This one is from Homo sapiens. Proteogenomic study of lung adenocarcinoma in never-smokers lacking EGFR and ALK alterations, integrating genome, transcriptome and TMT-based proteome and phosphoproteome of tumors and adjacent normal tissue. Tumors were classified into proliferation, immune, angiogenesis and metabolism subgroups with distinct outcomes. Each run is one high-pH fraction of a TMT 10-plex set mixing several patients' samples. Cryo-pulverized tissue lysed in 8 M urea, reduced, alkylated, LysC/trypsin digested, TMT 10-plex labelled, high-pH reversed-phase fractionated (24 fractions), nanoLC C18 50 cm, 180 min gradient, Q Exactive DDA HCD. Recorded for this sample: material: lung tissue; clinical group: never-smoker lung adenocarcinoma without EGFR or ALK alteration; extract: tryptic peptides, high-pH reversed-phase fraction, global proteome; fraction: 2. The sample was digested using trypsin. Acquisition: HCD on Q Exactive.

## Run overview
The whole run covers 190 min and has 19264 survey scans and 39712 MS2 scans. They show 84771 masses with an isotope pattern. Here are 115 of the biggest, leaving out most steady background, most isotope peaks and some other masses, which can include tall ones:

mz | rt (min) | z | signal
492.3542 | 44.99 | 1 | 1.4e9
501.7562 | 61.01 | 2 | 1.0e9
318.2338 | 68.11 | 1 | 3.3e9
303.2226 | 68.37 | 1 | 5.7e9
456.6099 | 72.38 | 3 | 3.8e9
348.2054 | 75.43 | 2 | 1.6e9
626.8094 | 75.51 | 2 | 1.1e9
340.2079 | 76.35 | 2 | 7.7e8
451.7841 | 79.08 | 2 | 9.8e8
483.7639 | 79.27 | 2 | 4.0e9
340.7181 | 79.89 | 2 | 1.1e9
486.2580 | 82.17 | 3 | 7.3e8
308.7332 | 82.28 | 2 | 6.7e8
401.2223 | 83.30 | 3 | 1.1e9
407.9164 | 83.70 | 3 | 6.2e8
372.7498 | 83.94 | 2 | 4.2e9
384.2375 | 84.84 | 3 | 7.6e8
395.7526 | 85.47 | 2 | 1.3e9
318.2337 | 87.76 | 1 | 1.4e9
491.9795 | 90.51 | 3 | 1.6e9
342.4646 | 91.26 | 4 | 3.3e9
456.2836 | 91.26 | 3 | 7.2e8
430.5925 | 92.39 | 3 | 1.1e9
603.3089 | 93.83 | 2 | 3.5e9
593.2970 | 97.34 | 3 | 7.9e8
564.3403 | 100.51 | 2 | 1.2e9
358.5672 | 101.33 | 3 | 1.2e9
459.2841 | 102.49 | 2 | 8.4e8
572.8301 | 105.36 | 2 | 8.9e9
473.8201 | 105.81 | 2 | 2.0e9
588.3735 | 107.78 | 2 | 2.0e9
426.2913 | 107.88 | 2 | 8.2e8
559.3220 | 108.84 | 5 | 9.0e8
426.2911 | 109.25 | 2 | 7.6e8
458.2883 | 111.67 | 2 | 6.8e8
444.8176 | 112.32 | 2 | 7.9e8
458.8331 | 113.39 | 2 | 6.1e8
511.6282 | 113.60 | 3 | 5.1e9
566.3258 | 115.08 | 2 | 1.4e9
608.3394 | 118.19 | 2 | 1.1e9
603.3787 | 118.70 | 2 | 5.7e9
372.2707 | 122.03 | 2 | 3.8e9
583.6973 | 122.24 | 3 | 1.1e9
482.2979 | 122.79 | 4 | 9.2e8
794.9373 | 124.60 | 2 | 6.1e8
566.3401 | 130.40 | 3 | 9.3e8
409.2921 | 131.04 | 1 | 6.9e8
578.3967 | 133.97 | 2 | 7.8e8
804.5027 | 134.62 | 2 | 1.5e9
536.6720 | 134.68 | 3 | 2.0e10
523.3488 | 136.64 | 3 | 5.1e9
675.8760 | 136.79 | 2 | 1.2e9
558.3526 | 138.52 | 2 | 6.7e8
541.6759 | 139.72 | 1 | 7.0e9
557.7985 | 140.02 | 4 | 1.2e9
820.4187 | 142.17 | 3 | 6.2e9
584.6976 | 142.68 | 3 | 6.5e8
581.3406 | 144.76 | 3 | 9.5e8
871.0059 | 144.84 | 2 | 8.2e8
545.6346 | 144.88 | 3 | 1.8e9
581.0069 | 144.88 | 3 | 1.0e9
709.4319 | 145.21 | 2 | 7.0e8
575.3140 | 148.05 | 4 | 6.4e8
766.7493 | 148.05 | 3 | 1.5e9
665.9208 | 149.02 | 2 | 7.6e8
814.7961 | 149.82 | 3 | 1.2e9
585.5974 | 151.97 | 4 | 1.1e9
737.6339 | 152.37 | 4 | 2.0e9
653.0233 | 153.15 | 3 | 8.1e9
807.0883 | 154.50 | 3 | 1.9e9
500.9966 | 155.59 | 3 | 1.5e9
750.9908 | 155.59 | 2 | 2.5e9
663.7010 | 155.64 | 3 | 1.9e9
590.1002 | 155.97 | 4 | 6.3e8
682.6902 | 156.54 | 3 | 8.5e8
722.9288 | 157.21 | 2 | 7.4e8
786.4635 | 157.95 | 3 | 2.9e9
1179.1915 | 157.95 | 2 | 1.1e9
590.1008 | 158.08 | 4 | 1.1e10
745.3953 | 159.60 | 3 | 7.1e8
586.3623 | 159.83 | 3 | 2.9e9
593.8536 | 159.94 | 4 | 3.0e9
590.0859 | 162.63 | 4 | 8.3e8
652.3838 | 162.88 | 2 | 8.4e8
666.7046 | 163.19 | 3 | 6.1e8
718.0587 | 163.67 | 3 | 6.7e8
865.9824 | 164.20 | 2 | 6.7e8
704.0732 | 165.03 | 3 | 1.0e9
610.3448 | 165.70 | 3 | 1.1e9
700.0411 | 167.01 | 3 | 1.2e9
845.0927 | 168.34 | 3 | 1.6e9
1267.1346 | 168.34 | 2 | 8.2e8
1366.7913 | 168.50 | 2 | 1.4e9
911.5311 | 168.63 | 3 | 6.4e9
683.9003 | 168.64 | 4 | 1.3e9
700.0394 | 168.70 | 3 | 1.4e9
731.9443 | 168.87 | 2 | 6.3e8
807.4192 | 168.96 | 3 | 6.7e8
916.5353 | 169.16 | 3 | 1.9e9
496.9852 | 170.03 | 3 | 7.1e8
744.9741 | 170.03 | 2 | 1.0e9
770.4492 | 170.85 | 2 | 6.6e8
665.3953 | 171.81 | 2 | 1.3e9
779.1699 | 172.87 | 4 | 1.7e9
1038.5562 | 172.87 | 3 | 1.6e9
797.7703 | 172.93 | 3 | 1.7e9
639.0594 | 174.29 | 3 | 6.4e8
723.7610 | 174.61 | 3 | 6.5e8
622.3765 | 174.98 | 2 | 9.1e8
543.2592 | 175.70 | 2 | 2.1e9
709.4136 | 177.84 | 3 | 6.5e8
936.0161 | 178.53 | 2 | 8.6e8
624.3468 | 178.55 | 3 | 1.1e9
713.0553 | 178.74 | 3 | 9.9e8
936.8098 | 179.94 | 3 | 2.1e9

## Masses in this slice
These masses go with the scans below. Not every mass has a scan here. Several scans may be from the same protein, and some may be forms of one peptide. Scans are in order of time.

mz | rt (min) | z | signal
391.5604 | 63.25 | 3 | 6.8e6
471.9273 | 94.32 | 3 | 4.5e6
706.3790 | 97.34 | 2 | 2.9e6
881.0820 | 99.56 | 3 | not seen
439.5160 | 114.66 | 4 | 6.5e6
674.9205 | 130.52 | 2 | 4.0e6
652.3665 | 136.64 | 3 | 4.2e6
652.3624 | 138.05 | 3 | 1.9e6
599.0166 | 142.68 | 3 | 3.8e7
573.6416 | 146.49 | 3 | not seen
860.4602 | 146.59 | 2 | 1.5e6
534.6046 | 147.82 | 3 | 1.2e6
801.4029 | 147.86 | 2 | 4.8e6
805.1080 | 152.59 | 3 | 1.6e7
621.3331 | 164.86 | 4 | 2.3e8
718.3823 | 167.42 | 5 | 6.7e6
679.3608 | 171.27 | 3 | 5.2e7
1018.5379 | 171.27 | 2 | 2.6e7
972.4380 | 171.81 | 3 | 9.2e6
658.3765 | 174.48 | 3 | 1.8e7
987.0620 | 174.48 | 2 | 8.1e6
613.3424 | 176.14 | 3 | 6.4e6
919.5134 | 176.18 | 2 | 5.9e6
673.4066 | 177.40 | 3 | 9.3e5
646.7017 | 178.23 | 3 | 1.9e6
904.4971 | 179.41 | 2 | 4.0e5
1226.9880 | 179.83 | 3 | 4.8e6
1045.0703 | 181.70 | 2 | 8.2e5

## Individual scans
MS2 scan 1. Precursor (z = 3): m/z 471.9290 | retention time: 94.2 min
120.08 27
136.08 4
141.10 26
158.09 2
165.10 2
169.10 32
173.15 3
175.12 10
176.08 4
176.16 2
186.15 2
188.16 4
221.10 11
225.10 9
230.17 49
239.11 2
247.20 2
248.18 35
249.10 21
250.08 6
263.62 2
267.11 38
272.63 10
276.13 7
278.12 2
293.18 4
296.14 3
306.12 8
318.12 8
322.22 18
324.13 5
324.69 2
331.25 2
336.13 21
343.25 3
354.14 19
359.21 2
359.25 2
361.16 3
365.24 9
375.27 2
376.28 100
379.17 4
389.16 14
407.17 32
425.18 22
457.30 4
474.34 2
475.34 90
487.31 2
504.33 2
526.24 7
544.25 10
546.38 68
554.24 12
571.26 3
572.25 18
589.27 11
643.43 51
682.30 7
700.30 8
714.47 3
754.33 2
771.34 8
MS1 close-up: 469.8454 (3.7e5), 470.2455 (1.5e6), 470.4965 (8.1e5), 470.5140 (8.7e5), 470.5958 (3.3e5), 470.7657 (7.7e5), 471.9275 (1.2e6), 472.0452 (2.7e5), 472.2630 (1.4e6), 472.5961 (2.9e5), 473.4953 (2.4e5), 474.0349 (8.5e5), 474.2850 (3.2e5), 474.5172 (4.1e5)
Candidates, best first: {"EHSAFQAPAVK(tmt)": "99%"}
From: Translocating chain-associated membrane protein 1 (TRAM1, Q15629)
Matched peaks: 376.28 y1, 475.34 y2, 546.38 y3, 643.43 y4, 322.22 y4++, 714.47 y5, 267.11 b2, 354.14 b3, 425.18 b4, 572.25 b5, 700.30 b6, 771.34 b7, 359.25 y1-NH3, 249.10 b2-H2O, 336.13 b3-H2O, 407.17 b4-H2O, 554.24 b5-H2O, 682.30 b6-H2O, 239.11 a2, 544.25 a5, 141.10 int(AP-CO), 169.10 int(AP), 225.10 int(HS), 276.13 int(FQ), 278.12 int(HSA-H2O), 296.14 int(HSA), 120.08 imm F, 230.17 tag ion

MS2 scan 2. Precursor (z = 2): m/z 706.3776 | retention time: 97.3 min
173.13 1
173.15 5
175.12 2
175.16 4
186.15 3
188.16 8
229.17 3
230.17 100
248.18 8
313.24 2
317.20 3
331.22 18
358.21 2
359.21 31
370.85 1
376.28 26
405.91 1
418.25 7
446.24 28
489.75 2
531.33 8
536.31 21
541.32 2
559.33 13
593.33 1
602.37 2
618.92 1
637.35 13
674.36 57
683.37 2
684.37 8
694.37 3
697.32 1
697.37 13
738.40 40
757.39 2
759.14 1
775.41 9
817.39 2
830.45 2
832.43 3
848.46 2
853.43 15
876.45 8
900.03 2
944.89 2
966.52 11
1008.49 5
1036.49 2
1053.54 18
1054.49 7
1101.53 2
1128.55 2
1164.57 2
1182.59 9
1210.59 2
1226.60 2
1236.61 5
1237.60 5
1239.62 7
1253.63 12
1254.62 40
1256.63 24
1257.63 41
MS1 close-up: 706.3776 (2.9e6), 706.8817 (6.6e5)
Candidates, best first: {"(tmt)-ESLDTTC(cam)K(tmt)": "99%"}
From: GTPase IMAP family member 7 (GIMAP7, Q8NHV1)
Matched peaks: 376.28 y1, 536.31 y2, 637.35 y3, 738.40 y4, 853.43 y5, 966.52 y6, 1053.54 y7, 359.21 b1, 446.24 b2, 559.33 b3, 674.36 b4, 775.41 b5, 876.45 b6, 1036.49 b7, 541.32 b3-H2O, 757.39 b5-H2O, 331.22 a1, 418.25 a2, 531.33 a3, 848.46 a6, 1008.49 a7, 697.37 prec-H2O++, 230.17 tag ion

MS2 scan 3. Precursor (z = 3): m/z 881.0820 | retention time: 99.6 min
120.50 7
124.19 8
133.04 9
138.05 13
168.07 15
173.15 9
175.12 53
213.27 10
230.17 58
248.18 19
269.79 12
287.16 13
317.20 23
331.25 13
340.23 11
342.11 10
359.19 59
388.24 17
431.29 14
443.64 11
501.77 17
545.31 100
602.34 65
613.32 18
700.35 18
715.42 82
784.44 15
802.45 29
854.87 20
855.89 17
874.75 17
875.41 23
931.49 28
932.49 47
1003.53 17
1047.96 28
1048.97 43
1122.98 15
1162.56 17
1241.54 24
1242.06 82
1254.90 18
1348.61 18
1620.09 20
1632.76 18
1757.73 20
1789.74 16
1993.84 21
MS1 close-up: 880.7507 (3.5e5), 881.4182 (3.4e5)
Candidates, best first: {"(tmt)-SLDGLSEAC(cam)GGAGSSGSAESGAGGGRR selected as M+2": "90%"}
From: BLOC-1-related complex subunit 6 (BORCS6, Q96GS4)
Matched peaks: 175.12 y1, 388.24 y3, 287.16 y6++, 359.19 y8++, 854.87 y20++, 1047.96 y24++, 317.20 b1, 545.31 b3, 602.34 b4, 715.42 b5, 802.45 b6, 931.49 b7, 1162.56 b9, 613.32 y7-NH3, 700.35 y8-NH3, 784.44 b6-H2O, 874.75 prec-NH3+++, 133.04 imm C(cam), 230.17 tag ion, 932.49 b7 isotope

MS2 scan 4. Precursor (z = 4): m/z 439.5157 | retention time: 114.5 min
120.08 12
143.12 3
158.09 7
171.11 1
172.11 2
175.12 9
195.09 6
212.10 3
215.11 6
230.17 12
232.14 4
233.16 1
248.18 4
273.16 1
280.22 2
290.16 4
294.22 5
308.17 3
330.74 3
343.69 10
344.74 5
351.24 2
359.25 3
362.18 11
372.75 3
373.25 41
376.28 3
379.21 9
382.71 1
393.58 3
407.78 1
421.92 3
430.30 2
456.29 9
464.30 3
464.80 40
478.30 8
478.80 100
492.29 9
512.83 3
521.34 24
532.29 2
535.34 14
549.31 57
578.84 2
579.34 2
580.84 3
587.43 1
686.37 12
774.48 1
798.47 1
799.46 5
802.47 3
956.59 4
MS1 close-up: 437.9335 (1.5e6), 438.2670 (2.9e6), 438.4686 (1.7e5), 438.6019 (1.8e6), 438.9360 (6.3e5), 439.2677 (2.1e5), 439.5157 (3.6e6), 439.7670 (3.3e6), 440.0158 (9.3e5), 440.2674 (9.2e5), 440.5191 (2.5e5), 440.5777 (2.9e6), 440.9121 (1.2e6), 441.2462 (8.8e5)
Candidates, best first: {"(tmt)-K(tmt)TGPNLHGLFGR": "99%"}
From: Cytochrome c (CYCS, P99999)
Matched peaks: 175.12 y1, 232.14 y2, 379.21 y3, 492.29 y4, 549.31 y5, 686.37 y6, 343.69 y6++, 799.46 y7, 587.43 b1, 294.22 b1++, 344.74 b2++, 373.25 b3++, 956.59 b5, 478.80 b5++, 535.34 b6++, 421.92 b8+++, 158.09 y1-NH3, 215.11 y2-NH3, 362.18 y3-NH3, 532.29 y5-NH3, 143.12 int(GL-CO), 171.11 int(GL), 195.09 int(HG), 212.10 int(PN), 308.17 int(LHG), 120.08 imm F, 230.17 tag ion

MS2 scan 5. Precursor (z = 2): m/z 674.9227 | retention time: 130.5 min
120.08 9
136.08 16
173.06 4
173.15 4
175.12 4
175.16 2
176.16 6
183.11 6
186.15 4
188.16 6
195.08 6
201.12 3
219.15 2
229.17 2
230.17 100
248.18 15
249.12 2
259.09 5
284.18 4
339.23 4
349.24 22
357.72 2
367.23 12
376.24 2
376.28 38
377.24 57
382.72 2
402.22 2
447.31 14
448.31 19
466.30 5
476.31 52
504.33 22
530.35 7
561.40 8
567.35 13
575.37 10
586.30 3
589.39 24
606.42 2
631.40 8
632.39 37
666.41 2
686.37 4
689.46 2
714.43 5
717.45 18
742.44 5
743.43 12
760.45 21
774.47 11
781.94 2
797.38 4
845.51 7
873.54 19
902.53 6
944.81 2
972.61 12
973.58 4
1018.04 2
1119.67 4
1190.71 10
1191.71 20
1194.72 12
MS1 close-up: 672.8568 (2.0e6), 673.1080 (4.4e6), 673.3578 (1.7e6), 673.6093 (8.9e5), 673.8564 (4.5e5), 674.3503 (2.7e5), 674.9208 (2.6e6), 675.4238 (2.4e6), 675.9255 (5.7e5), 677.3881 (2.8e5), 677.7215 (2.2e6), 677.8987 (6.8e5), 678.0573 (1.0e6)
Candidates, best first: {"(tmt)-FVIQGAGAK(tmt)": "99%"}
From: Stalled ribosome sensor GCN1 (GCN1, Q92616)
Matched peaks: 376.28 y1, 447.31 y2, 504.33 y3, 575.37 y4, 632.39 y5, 760.45 y6, 873.54 y7, 972.61 y8, 377.24 b1, 476.31 b2, 589.39 b3, 717.45 b4, 774.47 b5, 845.51 b6, 902.53 b7, 743.43 y6-NH3, 349.24 a1, 448.31 a2, 561.40 a3, 689.46 a4, 666.41 prec-NH3++, 120.08 imm F, 230.17 tag ion

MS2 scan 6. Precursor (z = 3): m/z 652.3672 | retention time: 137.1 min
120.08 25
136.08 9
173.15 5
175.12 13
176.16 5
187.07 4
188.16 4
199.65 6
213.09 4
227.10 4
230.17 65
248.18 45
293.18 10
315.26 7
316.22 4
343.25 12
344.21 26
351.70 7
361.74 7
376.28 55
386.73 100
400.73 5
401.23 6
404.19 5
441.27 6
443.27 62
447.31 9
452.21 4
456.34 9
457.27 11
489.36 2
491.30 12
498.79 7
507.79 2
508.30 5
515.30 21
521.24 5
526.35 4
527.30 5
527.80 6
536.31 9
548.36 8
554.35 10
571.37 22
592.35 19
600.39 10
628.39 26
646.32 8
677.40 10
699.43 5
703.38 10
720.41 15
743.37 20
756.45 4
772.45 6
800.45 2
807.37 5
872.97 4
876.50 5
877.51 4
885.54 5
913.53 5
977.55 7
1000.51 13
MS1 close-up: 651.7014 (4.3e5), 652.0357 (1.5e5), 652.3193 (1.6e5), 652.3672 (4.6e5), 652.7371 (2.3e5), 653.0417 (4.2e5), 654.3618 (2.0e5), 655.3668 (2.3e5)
Candidates, best first: {"(tmt)-NPLM(ox)YLTGVQTDK(tmt) selected as M+1": "90%"}
From: Integrin alpha-2 (ITGA2, P17301)
Matched peaks: 376.28 y1, 491.30 y2, 592.35 y3, 720.41 y4, 876.50 y6, 344.21 b1, 441.27 b2, 554.35 b3, 703.38 y4-NH3, 351.70 y4-H2O++, 800.45 b5-CH4SO, 913.53 b6-CH4SO, 316.22 a1, 526.35 a3, 136.08 imm Y, 230.17 tag ion

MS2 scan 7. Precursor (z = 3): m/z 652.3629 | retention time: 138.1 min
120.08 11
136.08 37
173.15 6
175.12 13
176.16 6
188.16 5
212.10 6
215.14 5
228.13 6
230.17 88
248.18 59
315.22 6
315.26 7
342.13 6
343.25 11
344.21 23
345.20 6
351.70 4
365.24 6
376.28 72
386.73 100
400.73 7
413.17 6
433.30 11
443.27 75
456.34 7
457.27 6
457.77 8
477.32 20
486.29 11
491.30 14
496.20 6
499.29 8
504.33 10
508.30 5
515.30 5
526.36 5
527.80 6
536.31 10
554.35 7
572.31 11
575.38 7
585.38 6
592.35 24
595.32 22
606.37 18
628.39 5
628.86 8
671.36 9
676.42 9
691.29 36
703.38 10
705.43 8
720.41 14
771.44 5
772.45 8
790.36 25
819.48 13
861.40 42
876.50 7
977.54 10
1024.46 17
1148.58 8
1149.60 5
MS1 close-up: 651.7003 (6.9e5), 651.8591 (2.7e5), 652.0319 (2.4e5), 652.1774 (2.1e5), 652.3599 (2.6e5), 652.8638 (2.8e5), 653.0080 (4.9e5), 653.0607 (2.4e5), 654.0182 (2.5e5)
Candidates, best first: {"(tmt)-NPLM(ox)YLTGVQTDK(tmt) selected as M+1": "99%"}
From: Integrin alpha-2 (ITGA2, P17301)
Matched peaks: 376.28 y1, 491.30 y2, 592.35 y3, 720.41 y4, 819.48 y5, 876.50 y6, 344.21 b1, 554.35 b3, 703.38 y4-NH3, 351.70 y4-H2O++, 526.36 a3, 977.54 prec++, 136.08 imm Y, 230.17 tag ion

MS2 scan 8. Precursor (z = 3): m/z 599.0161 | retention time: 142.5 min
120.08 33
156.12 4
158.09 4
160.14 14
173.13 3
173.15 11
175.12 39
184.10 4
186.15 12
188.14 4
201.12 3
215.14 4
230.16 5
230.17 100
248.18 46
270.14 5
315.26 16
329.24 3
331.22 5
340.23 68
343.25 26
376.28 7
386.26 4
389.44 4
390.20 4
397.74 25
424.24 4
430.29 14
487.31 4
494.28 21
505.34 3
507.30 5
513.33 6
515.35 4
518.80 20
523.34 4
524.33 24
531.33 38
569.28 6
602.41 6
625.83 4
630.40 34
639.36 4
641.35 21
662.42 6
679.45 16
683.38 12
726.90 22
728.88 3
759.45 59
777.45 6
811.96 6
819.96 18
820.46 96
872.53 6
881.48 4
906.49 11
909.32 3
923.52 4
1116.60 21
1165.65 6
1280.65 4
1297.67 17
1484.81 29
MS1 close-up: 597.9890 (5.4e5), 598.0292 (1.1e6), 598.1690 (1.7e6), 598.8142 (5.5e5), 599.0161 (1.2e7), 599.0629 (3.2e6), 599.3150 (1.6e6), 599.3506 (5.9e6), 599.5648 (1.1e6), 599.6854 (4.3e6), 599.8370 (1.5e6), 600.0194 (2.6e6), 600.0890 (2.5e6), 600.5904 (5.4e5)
Candidates, best first: {"(tmt)-ISTVELEDFK(tmt)R": "99%"}
From: Asporin (ASPN, Q9BXN1)
Matched peaks: 175.12 y1, 679.45 y3, 340.23 y3++, 397.74 y4++, 923.52 y5, 518.80 y6++, 1165.65 y7, 683.38 y9++, 726.90 y10++, 343.25 b1, 430.29 b2, 531.33 b3, 630.40 b4, 759.45 b5, 872.53 b6, 1116.60 b8, 158.09 y1-NH3, 515.35 y2-NH3, 662.42 y3-NH3, 777.45 y4-NH3, 906.49 y5-NH3, 513.33 b3-H2O, 315.26 a1, 602.41 a4, 173.13 int(TV-CO), 201.12 int(TV), 505.34 int(FK(tmt)), 120.08 imm F, 230.17 tag ion

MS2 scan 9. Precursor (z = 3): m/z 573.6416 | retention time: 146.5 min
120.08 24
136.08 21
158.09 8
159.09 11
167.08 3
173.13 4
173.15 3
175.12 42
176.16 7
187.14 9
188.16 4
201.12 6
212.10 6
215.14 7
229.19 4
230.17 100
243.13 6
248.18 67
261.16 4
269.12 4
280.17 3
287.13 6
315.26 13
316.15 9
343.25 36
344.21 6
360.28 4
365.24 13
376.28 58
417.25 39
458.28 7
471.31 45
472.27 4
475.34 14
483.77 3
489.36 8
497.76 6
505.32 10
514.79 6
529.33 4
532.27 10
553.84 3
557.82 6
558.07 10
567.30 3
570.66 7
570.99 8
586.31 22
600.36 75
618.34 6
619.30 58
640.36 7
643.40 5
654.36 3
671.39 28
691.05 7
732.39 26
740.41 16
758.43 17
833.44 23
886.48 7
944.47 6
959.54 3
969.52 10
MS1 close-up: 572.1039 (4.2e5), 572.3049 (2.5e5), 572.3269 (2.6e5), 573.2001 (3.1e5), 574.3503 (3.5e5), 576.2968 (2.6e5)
Candidates, best first: {"(tmt)-LQEASQTISDLER": "99%"}
From: Protein-lysine N-methyltransferase SMYD4 (SMYD4, Q8IYR2)
Matched peaks: 175.12 y1, 417.25 y3, 532.27 y4, 619.30 y5, 732.39 y6, 833.44 y7, 343.25 b1, 471.31 b2, 600.36 b3, 671.39 b4, 758.43 b5, 886.48 b6, 158.09 y1-NH3, 287.13 y2-NH3, 944.47 y8-NH3, 740.41 b5-H2O, 969.52 b7-H2O, 315.26 a1, 643.40 a4, 173.13 int(IS-CO), 187.14 int(TI-CO), 201.12 int(IS), 215.14 int(TI), 243.13 int(LE), 316.15 int(ISD), 230.17 tag ion

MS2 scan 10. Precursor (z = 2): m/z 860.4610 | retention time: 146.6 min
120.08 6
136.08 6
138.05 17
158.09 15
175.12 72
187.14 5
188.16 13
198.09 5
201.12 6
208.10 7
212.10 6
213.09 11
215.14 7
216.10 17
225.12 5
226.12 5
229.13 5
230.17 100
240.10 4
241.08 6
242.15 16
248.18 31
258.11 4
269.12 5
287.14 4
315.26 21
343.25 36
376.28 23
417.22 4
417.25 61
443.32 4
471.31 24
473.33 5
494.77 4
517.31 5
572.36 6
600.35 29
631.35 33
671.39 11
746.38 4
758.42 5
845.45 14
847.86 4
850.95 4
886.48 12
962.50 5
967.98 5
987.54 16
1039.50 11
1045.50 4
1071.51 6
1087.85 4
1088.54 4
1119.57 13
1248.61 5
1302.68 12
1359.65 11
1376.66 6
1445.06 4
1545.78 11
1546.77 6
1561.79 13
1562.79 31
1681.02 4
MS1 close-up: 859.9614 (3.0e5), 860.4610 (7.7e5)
Candidates, best first: {"(tmt)-LQEASQTISDLER selected as M+1": "99%"}
From: Protein-lysine N-methyltransferase SMYD4 (SMYD4, Q8IYR2)
Matched peaks: 175.12 y1, 417.25 y3, 417.22 y7++, 1119.57 y10, 1248.61 y11, 1376.66 y12, 343.25 b1, 471.31 b2, 600.35 b3, 671.39 b4, 758.42 b5, 886.48 b6, 987.54 b7, 1302.68 b10, 158.09 y1-NH3, 287.14 y2-NH3, 1359.65 y12-NH3, 315.26 a1, 443.32 a2, 572.36 a3, 850.95 prec-H2O++, 187.14 int(TI-CO), 198.09 int(SQ-H2O), 201.12 int(IS), 215.14 int(TI), 216.10 int(SQ), 240.10 int(QE-H2O), 258.11 int(QE), 230.17 tag ion

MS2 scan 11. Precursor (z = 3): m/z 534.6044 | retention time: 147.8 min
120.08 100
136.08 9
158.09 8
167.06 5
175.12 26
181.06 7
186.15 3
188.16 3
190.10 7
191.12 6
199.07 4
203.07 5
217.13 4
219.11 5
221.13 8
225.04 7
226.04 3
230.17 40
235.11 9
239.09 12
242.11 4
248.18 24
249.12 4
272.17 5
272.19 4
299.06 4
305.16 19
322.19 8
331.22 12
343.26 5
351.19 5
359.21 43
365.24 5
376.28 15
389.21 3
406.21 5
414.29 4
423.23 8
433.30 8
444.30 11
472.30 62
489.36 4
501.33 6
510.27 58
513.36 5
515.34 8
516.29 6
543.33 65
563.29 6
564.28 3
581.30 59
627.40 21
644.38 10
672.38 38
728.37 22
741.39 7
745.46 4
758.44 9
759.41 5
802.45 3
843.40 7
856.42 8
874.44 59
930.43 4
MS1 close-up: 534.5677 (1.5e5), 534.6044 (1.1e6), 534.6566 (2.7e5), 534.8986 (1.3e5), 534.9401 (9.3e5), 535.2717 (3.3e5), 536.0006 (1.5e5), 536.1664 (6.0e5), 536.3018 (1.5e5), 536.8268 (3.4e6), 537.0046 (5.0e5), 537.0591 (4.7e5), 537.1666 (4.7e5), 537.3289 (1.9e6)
Candidates, best first: {"(tmt)-ELAESDFASTFR": "99%"}
From: COP9 signalosome complex subunit 7a (COPS7A, Q9UBW8)
Matched peaks: 175.12 y1, 322.19 y2, 423.23 y3, 510.27 y4, 581.30 y5, 728.37 y6, 843.40 y7, 930.43 y8, 359.21 b1, 472.30 b2, 543.33 b3, 672.38 b4, 759.41 b5, 874.44 b6, 158.09 y1-NH3, 305.16 y2-NH3, 406.21 y3-NH3, 563.29 y5-H2O, 564.28 y5-NH3, 741.39 b5-H2O, 856.42 b6-H2O, 331.22 a1, 444.30 a2, 515.34 a3, 644.38 a4, 191.12 int(FA-CO), 203.07 int(SD), 219.11 int(FA), 221.13 int(TF-CO), 249.12 int(TF), 120.08 imm F, 230.17 tag ion

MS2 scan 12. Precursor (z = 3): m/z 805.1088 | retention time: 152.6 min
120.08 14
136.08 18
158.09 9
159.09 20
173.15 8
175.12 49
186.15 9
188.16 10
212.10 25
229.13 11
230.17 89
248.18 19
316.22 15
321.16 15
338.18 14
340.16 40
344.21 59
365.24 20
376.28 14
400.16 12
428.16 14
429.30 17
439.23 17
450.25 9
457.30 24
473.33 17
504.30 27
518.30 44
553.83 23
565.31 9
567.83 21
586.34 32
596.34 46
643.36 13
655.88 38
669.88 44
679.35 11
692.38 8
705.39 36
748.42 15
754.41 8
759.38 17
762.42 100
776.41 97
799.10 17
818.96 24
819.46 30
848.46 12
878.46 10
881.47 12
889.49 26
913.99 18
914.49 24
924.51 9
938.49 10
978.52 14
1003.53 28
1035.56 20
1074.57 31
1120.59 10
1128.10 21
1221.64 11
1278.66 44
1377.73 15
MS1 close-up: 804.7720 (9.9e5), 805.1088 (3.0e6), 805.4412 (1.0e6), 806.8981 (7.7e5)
Candidates, best first: {"(tmt)-LFSVPDFVGDAC(cam)K(tmt)AIASR selected as M+2": "30%", "other": "70%"}
From: Major vault protein (MVP, Q14764), if the peptide is right
Matched peaks: 175.12 y1, 762.42 y12++, 1035.56 b7, 1377.73 b11, 158.09 y1-NH3, 120.08 imm F, 230.17 tag ion

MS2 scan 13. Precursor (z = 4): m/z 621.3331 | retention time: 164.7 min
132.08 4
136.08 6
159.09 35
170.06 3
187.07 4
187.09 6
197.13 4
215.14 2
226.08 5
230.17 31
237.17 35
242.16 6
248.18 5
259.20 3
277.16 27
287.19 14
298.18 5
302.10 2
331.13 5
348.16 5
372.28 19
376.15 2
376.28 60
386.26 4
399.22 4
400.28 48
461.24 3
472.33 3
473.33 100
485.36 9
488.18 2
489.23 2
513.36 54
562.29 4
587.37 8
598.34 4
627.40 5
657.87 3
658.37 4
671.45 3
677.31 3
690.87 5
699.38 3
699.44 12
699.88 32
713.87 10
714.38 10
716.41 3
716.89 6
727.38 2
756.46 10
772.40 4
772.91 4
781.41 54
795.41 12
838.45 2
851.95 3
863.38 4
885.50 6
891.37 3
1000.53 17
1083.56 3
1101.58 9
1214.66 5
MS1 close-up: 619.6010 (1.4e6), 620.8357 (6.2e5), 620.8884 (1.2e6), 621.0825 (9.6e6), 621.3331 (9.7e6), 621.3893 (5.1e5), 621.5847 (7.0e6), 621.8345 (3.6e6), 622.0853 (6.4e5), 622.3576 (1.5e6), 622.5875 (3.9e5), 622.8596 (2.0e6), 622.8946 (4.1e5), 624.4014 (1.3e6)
Candidates, best first: {"(tmt)-GIIWGEDTLM(ox)EYLENPK(tmt)": "90%"}
From: Cytochrome c (CYCS, P99999)
Matched peaks: 376.28 y1, 473.33 y2, 237.17 y2++, 587.37 y3, 716.41 y4, 287.19 b1, 400.28 b2, 513.36 b3, 699.44 b4, 756.46 b5, 885.50 b6, 1000.53 b7, 1101.58 b8, 1214.66 b9, 699.38 y4-NH3, 1083.56 b8-H2O, 259.20 a1, 372.28 a2, 485.36 a3, 671.45 a4, 187.07 int(GE), 197.13 int(TL-H2O), 215.14 int(TL), 302.10 int(GED), 488.18 int(WGED), 136.08 imm Y, 159.09 imm W, 230.17 tag ion

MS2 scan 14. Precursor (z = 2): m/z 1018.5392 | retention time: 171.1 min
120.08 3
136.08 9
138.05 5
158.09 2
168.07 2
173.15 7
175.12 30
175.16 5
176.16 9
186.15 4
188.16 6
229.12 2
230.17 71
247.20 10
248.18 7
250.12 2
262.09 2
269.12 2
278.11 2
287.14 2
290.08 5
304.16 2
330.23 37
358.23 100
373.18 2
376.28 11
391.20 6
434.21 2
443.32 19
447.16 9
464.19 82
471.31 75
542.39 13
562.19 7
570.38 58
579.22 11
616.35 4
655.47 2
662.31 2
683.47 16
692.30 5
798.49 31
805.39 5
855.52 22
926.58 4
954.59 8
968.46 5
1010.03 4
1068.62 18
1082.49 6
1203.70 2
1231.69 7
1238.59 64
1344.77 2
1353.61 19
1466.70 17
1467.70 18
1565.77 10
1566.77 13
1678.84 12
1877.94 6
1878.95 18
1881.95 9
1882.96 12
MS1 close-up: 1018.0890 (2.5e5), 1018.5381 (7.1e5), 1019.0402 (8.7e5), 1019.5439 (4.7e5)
Candidates, best first: {"(tmt)-QLVIDGVNYLIDC(cam)ER": "99%"}
From: Creatine kinase U-type, mitochondrial (CKMT1A, P12532)
Matched peaks: 175.12 y1, 304.16 y2, 464.19 y3, 579.22 y4, 692.30 y5, 805.39 y6, 968.46 y7, 1082.49 y8, 1238.59 y10, 1353.61 y11, 1466.70 y12, 1565.77 y13, 1678.84 y14, 358.23 b1, 471.31 b2, 570.38 b3, 683.47 b4, 798.49 b5, 855.52 b6, 954.59 b7, 1068.62 b8, 1231.69 b9, 1344.77 b10, 158.09 y1-NH3, 287.14 y2-NH3, 447.16 y3-NH3, 562.19 y4-NH3, 330.23 a1, 443.32 a2, 542.39 a3, 655.47 a4, 926.58 a7, 1203.70 a9, 1010.03 prec-NH3++, 229.12 int(ID), 250.12 int(NY-CO), 262.09 int(C(cam)E-CO), 278.11 int(NY), 290.08 int(C(cam)E), 391.20 int(NYL), 434.21 int(GVNY), 136.08 imm Y, 230.17 tag ion, 1467.70 y12 isotope, 1566.77 y13 isotope

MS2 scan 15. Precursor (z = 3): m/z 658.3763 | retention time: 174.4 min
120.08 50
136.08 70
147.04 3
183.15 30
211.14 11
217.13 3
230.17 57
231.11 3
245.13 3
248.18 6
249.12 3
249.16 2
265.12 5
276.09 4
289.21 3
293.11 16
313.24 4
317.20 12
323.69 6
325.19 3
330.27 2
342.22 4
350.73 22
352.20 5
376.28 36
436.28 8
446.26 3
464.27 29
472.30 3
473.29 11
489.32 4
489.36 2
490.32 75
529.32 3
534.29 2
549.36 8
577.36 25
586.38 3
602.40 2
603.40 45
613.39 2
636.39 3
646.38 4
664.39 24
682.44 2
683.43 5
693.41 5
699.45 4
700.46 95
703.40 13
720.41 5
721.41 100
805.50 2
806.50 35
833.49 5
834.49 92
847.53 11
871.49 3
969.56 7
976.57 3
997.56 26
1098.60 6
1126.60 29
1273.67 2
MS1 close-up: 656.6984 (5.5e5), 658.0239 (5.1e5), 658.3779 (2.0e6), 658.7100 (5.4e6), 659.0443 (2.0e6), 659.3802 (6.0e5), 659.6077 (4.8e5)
Candidates, best first: {"(tmt)-SFLSGLYEFPLNK(tmt)": "99%"}
From: tRNA (adenine(58)-N(1))-methyltransferase non-catalytic subunit TRM6 (TRMT6, Q9UJA5)
Matched peaks: 376.28 y1, 490.32 y2, 603.40 y3, 700.46 y4, 350.73 y4++, 847.53 y5, 976.57 y6, 317.20 b1, 464.27 b2, 577.36 b3, 664.39 b4, 721.41 b5, 834.49 b6, 997.56 b7, 1126.60 b8, 1273.67 b9, 473.29 y2-NH3, 586.38 y3-NH3, 682.44 y4-H2O, 683.43 y4-NH3, 342.22 y4-NH3++, 446.26 b2-H2O, 646.38 b4-H2O, 703.40 b5-H2O, 289.21 a1, 436.28 a2, 549.36 a3, 636.39 a4, 693.41 a5, 806.50 a6, 969.56 a7, 1098.60 a8, 183.15 int(PL-CO), 211.14 int(PL), 217.13 int(FP-CO), 245.13 int(FP), 265.12 int(YE-CO), 293.11 int(YE), 325.19 int(PLN), 120.08 imm F, 136.08 imm Y, 230.17 tag ion

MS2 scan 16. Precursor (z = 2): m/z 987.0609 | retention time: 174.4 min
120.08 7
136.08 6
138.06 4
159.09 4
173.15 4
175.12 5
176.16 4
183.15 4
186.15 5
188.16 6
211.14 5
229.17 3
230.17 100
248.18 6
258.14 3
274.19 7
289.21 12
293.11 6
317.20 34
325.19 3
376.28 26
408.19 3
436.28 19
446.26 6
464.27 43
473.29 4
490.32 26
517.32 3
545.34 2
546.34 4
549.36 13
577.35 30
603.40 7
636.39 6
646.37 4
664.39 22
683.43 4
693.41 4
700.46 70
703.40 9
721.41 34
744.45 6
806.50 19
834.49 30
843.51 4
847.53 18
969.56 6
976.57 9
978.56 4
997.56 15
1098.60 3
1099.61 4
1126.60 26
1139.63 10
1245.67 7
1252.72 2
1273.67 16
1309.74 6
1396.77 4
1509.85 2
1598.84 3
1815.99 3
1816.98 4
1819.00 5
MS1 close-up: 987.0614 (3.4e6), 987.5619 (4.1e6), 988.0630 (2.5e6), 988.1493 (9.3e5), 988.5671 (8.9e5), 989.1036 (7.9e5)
The same neutral mass as scan 15, at another charge and at about the same time. The peaks in common include that scan's b8, b9, y1, y2, y3, y4, y5 and y6.
Candidates, best first: {"(tmt)-SFLSGLYEFPLNK(tmt)": "99%"}
From: tRNA (adenine(58)-N(1))-methyltransferase non-catalytic subunit TRM6 (TRMT6, Q9UJA5)
Matched peaks: 376.28 y1, 490.32 y2, 603.40 y3, 700.46 y4, 847.53 y5, 976.57 y6, 1139.63 y7, 1252.72 y8, 1309.74 y9, 1396.77 y10, 1509.85 y11, 317.20 b1, 464.27 b2, 577.35 b3, 664.39 b4, 721.41 b5, 834.49 b6, 997.56 b7, 1126.60 b8, 1273.67 b9, 473.29 y2-NH3, 683.43 y4-NH3, 446.26 b2-H2O, 646.37 b4-H2O, 703.40 b5-H2O, 289.21 a1, 436.28 a2, 549.36 a3, 636.39 a4, 693.41 a5, 806.50 a6, 969.56 a7, 1098.60 a8, 1245.67 a9, 183.15 int(PL-CO), 211.14 int(PL), 258.14 int(LSG), 293.11 int(YE), 325.19 int(PLN), 120.08 imm F, 136.08 imm Y, 230.17 tag ion, 1099.61 a8 isotope

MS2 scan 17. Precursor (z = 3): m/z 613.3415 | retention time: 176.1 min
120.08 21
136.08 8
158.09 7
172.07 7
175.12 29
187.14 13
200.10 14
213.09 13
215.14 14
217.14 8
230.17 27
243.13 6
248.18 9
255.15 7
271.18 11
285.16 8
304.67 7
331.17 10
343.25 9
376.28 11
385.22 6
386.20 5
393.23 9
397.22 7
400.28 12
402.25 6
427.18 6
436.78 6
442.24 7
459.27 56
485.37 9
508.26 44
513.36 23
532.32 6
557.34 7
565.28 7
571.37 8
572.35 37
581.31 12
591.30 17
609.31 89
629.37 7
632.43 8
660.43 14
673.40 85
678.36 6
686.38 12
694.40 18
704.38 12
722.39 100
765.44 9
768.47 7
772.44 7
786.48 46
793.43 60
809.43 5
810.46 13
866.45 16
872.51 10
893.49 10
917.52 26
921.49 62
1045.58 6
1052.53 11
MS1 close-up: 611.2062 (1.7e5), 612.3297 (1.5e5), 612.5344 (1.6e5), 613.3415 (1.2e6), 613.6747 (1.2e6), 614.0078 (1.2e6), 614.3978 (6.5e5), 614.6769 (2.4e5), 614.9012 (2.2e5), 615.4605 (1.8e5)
Candidates, best first: {"(tmt)-YDTLAQMLTLGNIR": "99%"}
From: tRNA (adenine(58)-N(1))-methyltransferase non-catalytic subunit TRM6 (TRMT6, Q9UJA5)
Matched peaks: 175.12 y1, 402.25 y3, 459.27 y4, 572.35 y5, 673.40 y6, 786.48 y7, 917.52 y8, 1045.58 y9, 393.23 b1, 508.26 b2, 609.31 b3, 722.39 b4, 793.43 b5, 921.49 b6, 1052.53 b7, 158.09 y1-NH3, 271.18 y2-NH3, 385.22 y3-NH3, 442.24 y4-NH3, 768.47 y7-H2O, 591.30 b3-H2O, 704.38 b4-H2O, 581.31 a3, 694.40 a4, 765.44 a5, 893.49 a6, 172.07 int(GN), 187.14 int(TL-CO), 200.10 int(AQ), 215.14 int(TL), 285.16 int(LGN), 386.20 int(TLGN), 136.08 imm Y, 230.17 tag ion

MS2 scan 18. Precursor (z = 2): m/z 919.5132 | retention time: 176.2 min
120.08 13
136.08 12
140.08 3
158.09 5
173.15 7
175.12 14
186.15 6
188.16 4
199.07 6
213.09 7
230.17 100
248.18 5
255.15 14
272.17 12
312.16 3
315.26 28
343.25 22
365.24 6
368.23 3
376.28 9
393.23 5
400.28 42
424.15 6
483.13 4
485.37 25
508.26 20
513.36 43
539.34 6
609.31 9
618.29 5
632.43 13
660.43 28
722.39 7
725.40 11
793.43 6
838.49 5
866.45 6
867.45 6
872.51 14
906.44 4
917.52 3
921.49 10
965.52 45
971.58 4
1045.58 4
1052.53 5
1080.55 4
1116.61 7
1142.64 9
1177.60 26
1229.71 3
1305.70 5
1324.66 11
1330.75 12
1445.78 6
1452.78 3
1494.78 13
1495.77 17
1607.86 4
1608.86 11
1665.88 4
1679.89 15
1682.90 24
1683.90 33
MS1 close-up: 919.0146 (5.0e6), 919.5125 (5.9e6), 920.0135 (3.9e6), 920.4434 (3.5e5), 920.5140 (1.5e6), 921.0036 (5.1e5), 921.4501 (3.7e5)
The same neutral mass as scan 17, at another charge and at about the same time. Recurring here: scan 17's b3, b4, b5, b6, b7, y1, y8 and y9.
Candidates, best first: {"(tmt)-YDTLAQMLTLGNIR": "90%"}
From: tRNA (adenine(58)-N(1))-methyltransferase non-catalytic subunit TRM6 (TRMT6, Q9UJA5)
Matched peaks: 175.12 y1, 917.52 y8, 1045.58 y9, 1116.61 y10, 1229.71 y11, 1330.75 y12, 1445.78 y13, 393.23 b1, 508.26 b2, 609.31 b3, 722.39 b4, 793.43 b5, 921.49 b6, 1052.53 b7, 158.09 y1-NH3, 365.24 a1, 136.08 imm Y, 230.17 tag ion

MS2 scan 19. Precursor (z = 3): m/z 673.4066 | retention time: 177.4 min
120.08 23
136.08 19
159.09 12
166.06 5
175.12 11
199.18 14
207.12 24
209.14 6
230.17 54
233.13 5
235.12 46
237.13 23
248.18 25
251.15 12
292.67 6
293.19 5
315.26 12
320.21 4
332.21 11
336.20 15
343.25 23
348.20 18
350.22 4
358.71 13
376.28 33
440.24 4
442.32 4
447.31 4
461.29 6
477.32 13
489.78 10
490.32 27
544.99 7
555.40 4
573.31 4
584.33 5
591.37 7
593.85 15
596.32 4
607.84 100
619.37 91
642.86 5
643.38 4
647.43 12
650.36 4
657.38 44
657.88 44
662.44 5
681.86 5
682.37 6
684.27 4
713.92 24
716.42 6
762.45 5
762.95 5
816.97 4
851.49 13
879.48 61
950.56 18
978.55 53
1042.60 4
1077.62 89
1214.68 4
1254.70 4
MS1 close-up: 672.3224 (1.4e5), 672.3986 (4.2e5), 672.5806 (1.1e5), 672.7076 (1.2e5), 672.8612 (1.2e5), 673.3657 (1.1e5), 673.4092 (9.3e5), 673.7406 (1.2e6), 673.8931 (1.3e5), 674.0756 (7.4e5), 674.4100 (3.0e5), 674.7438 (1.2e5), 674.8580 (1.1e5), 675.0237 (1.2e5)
Candidates, best first: {"(tmt)-LFEPYVVHVLPHLLL": "99%"}
From: Stalled ribosome sensor GCN1 (GCN1, Q92616)
Matched peaks: 343.25 b1, 490.32 b2, 619.37 b3, 716.42 b4, 879.48 b5, 978.55 b6, 1077.62 b7, 1214.68 b8, 607.84 b8++, 657.38 b9++, 713.92 b10++, 762.45 b11++, 315.26 a1, 591.37 a3, 851.49 a5, 950.56 a6, 207.12 int(PH-CO), 209.14 int(VH-CO), 235.12 int(PH), 237.13 int(VH), 251.15 int(HL), 336.20 int(VVH), 348.20 int(LPH), 350.22 int(HVL), 461.29 int(LPHL), 596.32 int(PYVVH), 120.08 imm F, 136.08 imm Y, 230.17 tag ion, 657.88 b9++ isotope, 762.95 b11++ isotope

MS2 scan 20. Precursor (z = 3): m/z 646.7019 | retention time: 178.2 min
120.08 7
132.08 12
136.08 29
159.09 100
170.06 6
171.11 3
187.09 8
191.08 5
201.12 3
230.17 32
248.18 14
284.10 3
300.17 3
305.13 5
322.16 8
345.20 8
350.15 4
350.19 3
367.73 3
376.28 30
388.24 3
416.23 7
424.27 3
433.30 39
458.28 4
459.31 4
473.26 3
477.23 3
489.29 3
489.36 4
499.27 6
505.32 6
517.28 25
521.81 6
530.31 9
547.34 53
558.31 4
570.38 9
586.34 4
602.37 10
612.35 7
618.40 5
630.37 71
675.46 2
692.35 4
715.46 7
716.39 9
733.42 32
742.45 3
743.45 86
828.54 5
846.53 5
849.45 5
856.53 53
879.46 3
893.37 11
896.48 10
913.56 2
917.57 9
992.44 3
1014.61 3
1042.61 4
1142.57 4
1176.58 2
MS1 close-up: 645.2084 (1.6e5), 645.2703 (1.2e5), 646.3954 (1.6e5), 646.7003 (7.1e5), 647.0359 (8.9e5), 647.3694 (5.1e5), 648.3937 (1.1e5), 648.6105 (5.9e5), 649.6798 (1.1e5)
Candidates, best first: {"(tmt)-DATLLLWYWNGK(tmt)": "99%"}
From: Lipopolysaccharide-responsive and beige-like anchor protein (LRBA, P50851)
Matched peaks: 376.28 y1, 433.30 y2, 547.34 y3, 733.42 y4, 896.48 y5, 345.20 b1, 416.23 b2, 517.28 b3, 630.37 b4, 743.45 b5, 856.53 b6, 1042.61 b7, 530.31 y3-NH3, 716.39 y4-NH3, 879.46 y5-NH3, 499.27 b3-H2O, 612.35 b4-H2O, 388.24 a2, 489.29 a3, 602.37 a4, 715.46 a5, 828.54 a6, 1014.61 a7, 300.17 int(LW), 322.16 int(WY-CO), 350.15 int(WY), 136.08 imm Y, 159.09 imm W, 230.17 tag ion

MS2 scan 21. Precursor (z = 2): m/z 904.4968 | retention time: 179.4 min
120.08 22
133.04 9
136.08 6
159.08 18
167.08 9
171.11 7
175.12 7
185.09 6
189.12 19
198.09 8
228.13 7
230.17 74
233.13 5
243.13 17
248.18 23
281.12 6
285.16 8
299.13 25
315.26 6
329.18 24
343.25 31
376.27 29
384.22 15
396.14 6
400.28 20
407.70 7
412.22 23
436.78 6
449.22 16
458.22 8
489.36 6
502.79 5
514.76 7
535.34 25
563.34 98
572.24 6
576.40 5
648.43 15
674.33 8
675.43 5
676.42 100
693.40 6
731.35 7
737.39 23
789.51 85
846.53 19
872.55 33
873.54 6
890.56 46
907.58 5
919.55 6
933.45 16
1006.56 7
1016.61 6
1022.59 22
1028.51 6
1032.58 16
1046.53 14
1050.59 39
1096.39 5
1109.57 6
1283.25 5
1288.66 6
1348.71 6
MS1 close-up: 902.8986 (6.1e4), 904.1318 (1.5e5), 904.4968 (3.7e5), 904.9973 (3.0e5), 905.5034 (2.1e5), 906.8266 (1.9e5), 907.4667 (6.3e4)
Candidates, best first: {"(tmt)-LGYILTC(cam)PSNLGTGL": "99%"}
From: Creatine kinase U-type, mitochondrial (CKMT1A, P12532) (or a close relative)
Matched peaks: 189.12 y2, 343.25 b1, 400.28 b2, 563.34 b3, 676.42 b4, 789.51 b5, 890.56 b6, 1050.59 b7, 1348.71 b10, 171.11 y2-H2O, 329.18 y4-H2O, 872.55 b6-H2O, 1032.58 b7-H2O, 315.26 a1, 535.34 a3, 648.43 a4, 1022.59 a7, 159.08 int(GT), 167.08 int(PS-H2O), 185.09 int(PS), 228.13 int(NL), 281.12 int(PSN-H2O), 285.16 int(NLG), 299.13 int(PSN), 412.22 int(PSNL), 133.04 imm C(cam), 136.08 imm Y, 230.17 tag ion

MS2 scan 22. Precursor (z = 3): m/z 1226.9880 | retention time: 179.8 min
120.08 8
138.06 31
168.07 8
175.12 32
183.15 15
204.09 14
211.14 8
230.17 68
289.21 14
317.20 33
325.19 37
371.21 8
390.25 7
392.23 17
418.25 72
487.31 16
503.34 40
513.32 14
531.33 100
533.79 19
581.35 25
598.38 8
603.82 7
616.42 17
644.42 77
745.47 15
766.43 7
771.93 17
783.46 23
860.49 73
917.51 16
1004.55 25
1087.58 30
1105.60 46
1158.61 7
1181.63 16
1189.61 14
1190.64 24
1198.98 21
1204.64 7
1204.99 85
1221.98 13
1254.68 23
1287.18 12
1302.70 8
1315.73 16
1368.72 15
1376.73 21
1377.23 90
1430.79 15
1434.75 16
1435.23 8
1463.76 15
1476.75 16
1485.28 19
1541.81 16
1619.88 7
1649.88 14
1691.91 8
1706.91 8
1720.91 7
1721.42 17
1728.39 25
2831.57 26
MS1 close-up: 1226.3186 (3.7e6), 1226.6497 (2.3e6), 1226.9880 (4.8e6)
Candidates, best first: {"(tmt)-STLITDGSTPINLFNTAFGLLGM(ox)GPEGQPLGRR selected as M+3": "85%", "other": "15%"}
From: Major vault protein (MVP, Q14764)
Matched peaks: 175.12 y1, 598.38 y5, 783.46 y7, 392.23 y7++, 533.79 y10++, 317.20 b1, 418.25 b2, 531.33 b3, 644.42 b4, 745.47 b5, 860.49 b6, 917.51 b7, 1004.55 b8, 1105.60 b9, 1315.73 b11, 371.21 y3-NH3, 581.35 y5-NH3, 766.43 y7-NH3, 513.32 b3-H2O, 1087.58 b9-H2O, 289.21 a1, 390.25 a2, 503.34 a3, 616.42 a4, 183.15 int(PI-CO), 211.14 int(PI), 325.19 int(PIN), 120.08 imm F, 230.17 tag ion

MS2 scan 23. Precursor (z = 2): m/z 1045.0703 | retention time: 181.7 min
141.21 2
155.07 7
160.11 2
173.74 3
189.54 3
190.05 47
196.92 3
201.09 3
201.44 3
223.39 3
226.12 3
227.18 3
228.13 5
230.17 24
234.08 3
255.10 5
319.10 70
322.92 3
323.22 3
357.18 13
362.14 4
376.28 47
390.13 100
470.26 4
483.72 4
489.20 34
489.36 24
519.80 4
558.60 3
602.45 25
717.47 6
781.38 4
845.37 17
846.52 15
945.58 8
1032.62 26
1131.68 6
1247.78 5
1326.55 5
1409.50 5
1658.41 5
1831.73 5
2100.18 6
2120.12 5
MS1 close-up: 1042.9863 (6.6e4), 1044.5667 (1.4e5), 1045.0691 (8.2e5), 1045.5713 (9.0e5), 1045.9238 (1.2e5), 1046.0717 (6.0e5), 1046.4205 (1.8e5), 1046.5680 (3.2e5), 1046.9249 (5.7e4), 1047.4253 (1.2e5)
Candidates, best first: {"(ac)-M(ox)EAVLNELVSVEDLLK(tmt)": "99%"}
From: Mitochondrial fission 1 protein (FIS1, Q9Y3D6)
Matched peaks: 376.28 y1, 489.36 y2, 602.45 y3, 717.47 y4, 846.52 y5, 945.58 y6, 1032.62 y7, 1131.68 y8, 190.05 b1, 319.10 b2, 390.13 b3, 489.20 b4, 845.37 b7, 255.10 b2-CH4SO, 781.38 b7-CH4SO, 362.14 a3, 201.09 int(EA), 227.18 int(LL), 228.13 int(LN), 357.18 int(LNE), 230.17 tag ion

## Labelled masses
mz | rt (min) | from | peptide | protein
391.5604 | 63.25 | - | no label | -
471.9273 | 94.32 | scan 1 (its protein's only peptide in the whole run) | EHSAFQAPAVK(tmt) | TRAM1 (rests on one peptide)
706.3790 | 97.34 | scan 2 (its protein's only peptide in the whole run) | (tmt)-ESLDTTC(cam)K(tmt) | GIMAP7 (rests on one peptide)
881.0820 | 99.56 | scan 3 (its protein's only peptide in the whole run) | (tmt)-SLDGLSEAC(cam)GGAGSSGSAESGAGGGRR selected as M+2 | BORCS6 (rests on one peptide)
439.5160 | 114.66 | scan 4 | (tmt)-K(tmt)TGPNLHGLFGR | CYCS
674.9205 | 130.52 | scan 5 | (tmt)-FVIQGAGAK(tmt) | GCN1
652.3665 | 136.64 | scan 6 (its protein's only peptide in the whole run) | (tmt)-NPLM(ox)YLTGVQTDK(tmt) selected as M+1 | ITGA2 (rests on one peptide)
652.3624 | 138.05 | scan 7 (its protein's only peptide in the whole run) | (tmt)-NPLM(ox)YLTGVQTDK(tmt) selected as M+1 | ITGA2 (rests on one peptide)
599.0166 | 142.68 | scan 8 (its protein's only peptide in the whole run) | (tmt)-ISTVELEDFK(tmt)R | ASPN (rests on one peptide)
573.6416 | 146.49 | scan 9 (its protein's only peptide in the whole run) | (tmt)-LQEASQTISDLER | SMYD4 (rests on one peptide)
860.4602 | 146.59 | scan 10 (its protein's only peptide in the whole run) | (tmt)-LQEASQTISDLER selected as M+1 | SMYD4 (rests on one peptide)
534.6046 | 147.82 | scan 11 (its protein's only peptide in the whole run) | (tmt)-ELAESDFASTFR | COPS7A (rests on one peptide)
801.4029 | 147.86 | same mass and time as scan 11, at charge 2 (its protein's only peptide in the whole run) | (tmt)-ELAESDFASTFR | COPS7A (rests on one peptide)
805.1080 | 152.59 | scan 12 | (tmt)-LFSVPDFVGDAC(cam)K(tmt)AIASR selected as M+2 (only a guess) | MVP, if the peptide is right
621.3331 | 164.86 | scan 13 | (tmt)-GIIWGEDTLM(ox)EYLENPK(tmt) | CYCS
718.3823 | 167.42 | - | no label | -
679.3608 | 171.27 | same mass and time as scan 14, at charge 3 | (tmt)-QLVIDGVNYLIDC(cam)ER | CKMT1A
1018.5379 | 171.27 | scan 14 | (tmt)-QLVIDGVNYLIDC(cam)ER | CKMT1A
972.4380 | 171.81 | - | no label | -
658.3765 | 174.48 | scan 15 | (tmt)-SFLSGLYEFPLNK(tmt) | TRMT6
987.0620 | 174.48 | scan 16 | (tmt)-SFLSGLYEFPLNK(tmt) | TRMT6
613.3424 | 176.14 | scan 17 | (tmt)-YDTLAQMLTLGNIR | TRMT6
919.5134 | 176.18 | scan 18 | (tmt)-YDTLAQMLTLGNIR | TRMT6
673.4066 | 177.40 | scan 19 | (tmt)-LFEPYVVHVLPHLLL | GCN1
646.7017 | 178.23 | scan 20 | (tmt)-DATLLLWYWNGK(tmt) | LRBA
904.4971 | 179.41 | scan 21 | (tmt)-LGYILTC(cam)PSNLGTGL | CKMT1A (or a close relative)
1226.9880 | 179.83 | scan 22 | (tmt)-STLITDGSTPINLFNTAFGLLGM(ox)GPEGQPLGRR selected as M+3 | MVP
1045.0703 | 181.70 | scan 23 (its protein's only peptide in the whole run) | (ac)-M(ox)EAVLNELVSVEDLLK(tmt) | FIS1 (rests on one peptide)

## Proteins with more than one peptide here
- Scans 4 and 13: 2 peptides of Cytochrome c (CYCS, P99999). These scans cover residues 28-39 and 57-73 of its 105 residues.
- Scans 5 and 19: 2 peptides of Stalled ribosome sensor GCN1 (GCN1, Q92616). These scans cover residues 1452-1466 and 2410-2418 of its 2671 residues.
- Scans 14 and 21: 2 peptides of Creatine kinase U-type, mitochondrial (CKMT1A, P12532). These scans cover residues 310-324 and 384-398 of its 417 residues. 1 of the peptides could also come from a close relative.
- Scans 15, 16, 17 and 18: 2 peptides of tRNA (adenine(58)-N(1))-methyltransferase non-catalytic subunit TRM6 (TRMT6, Q9UJA5). These scans cover residues 185-198 and 249-261 of its 497 residues.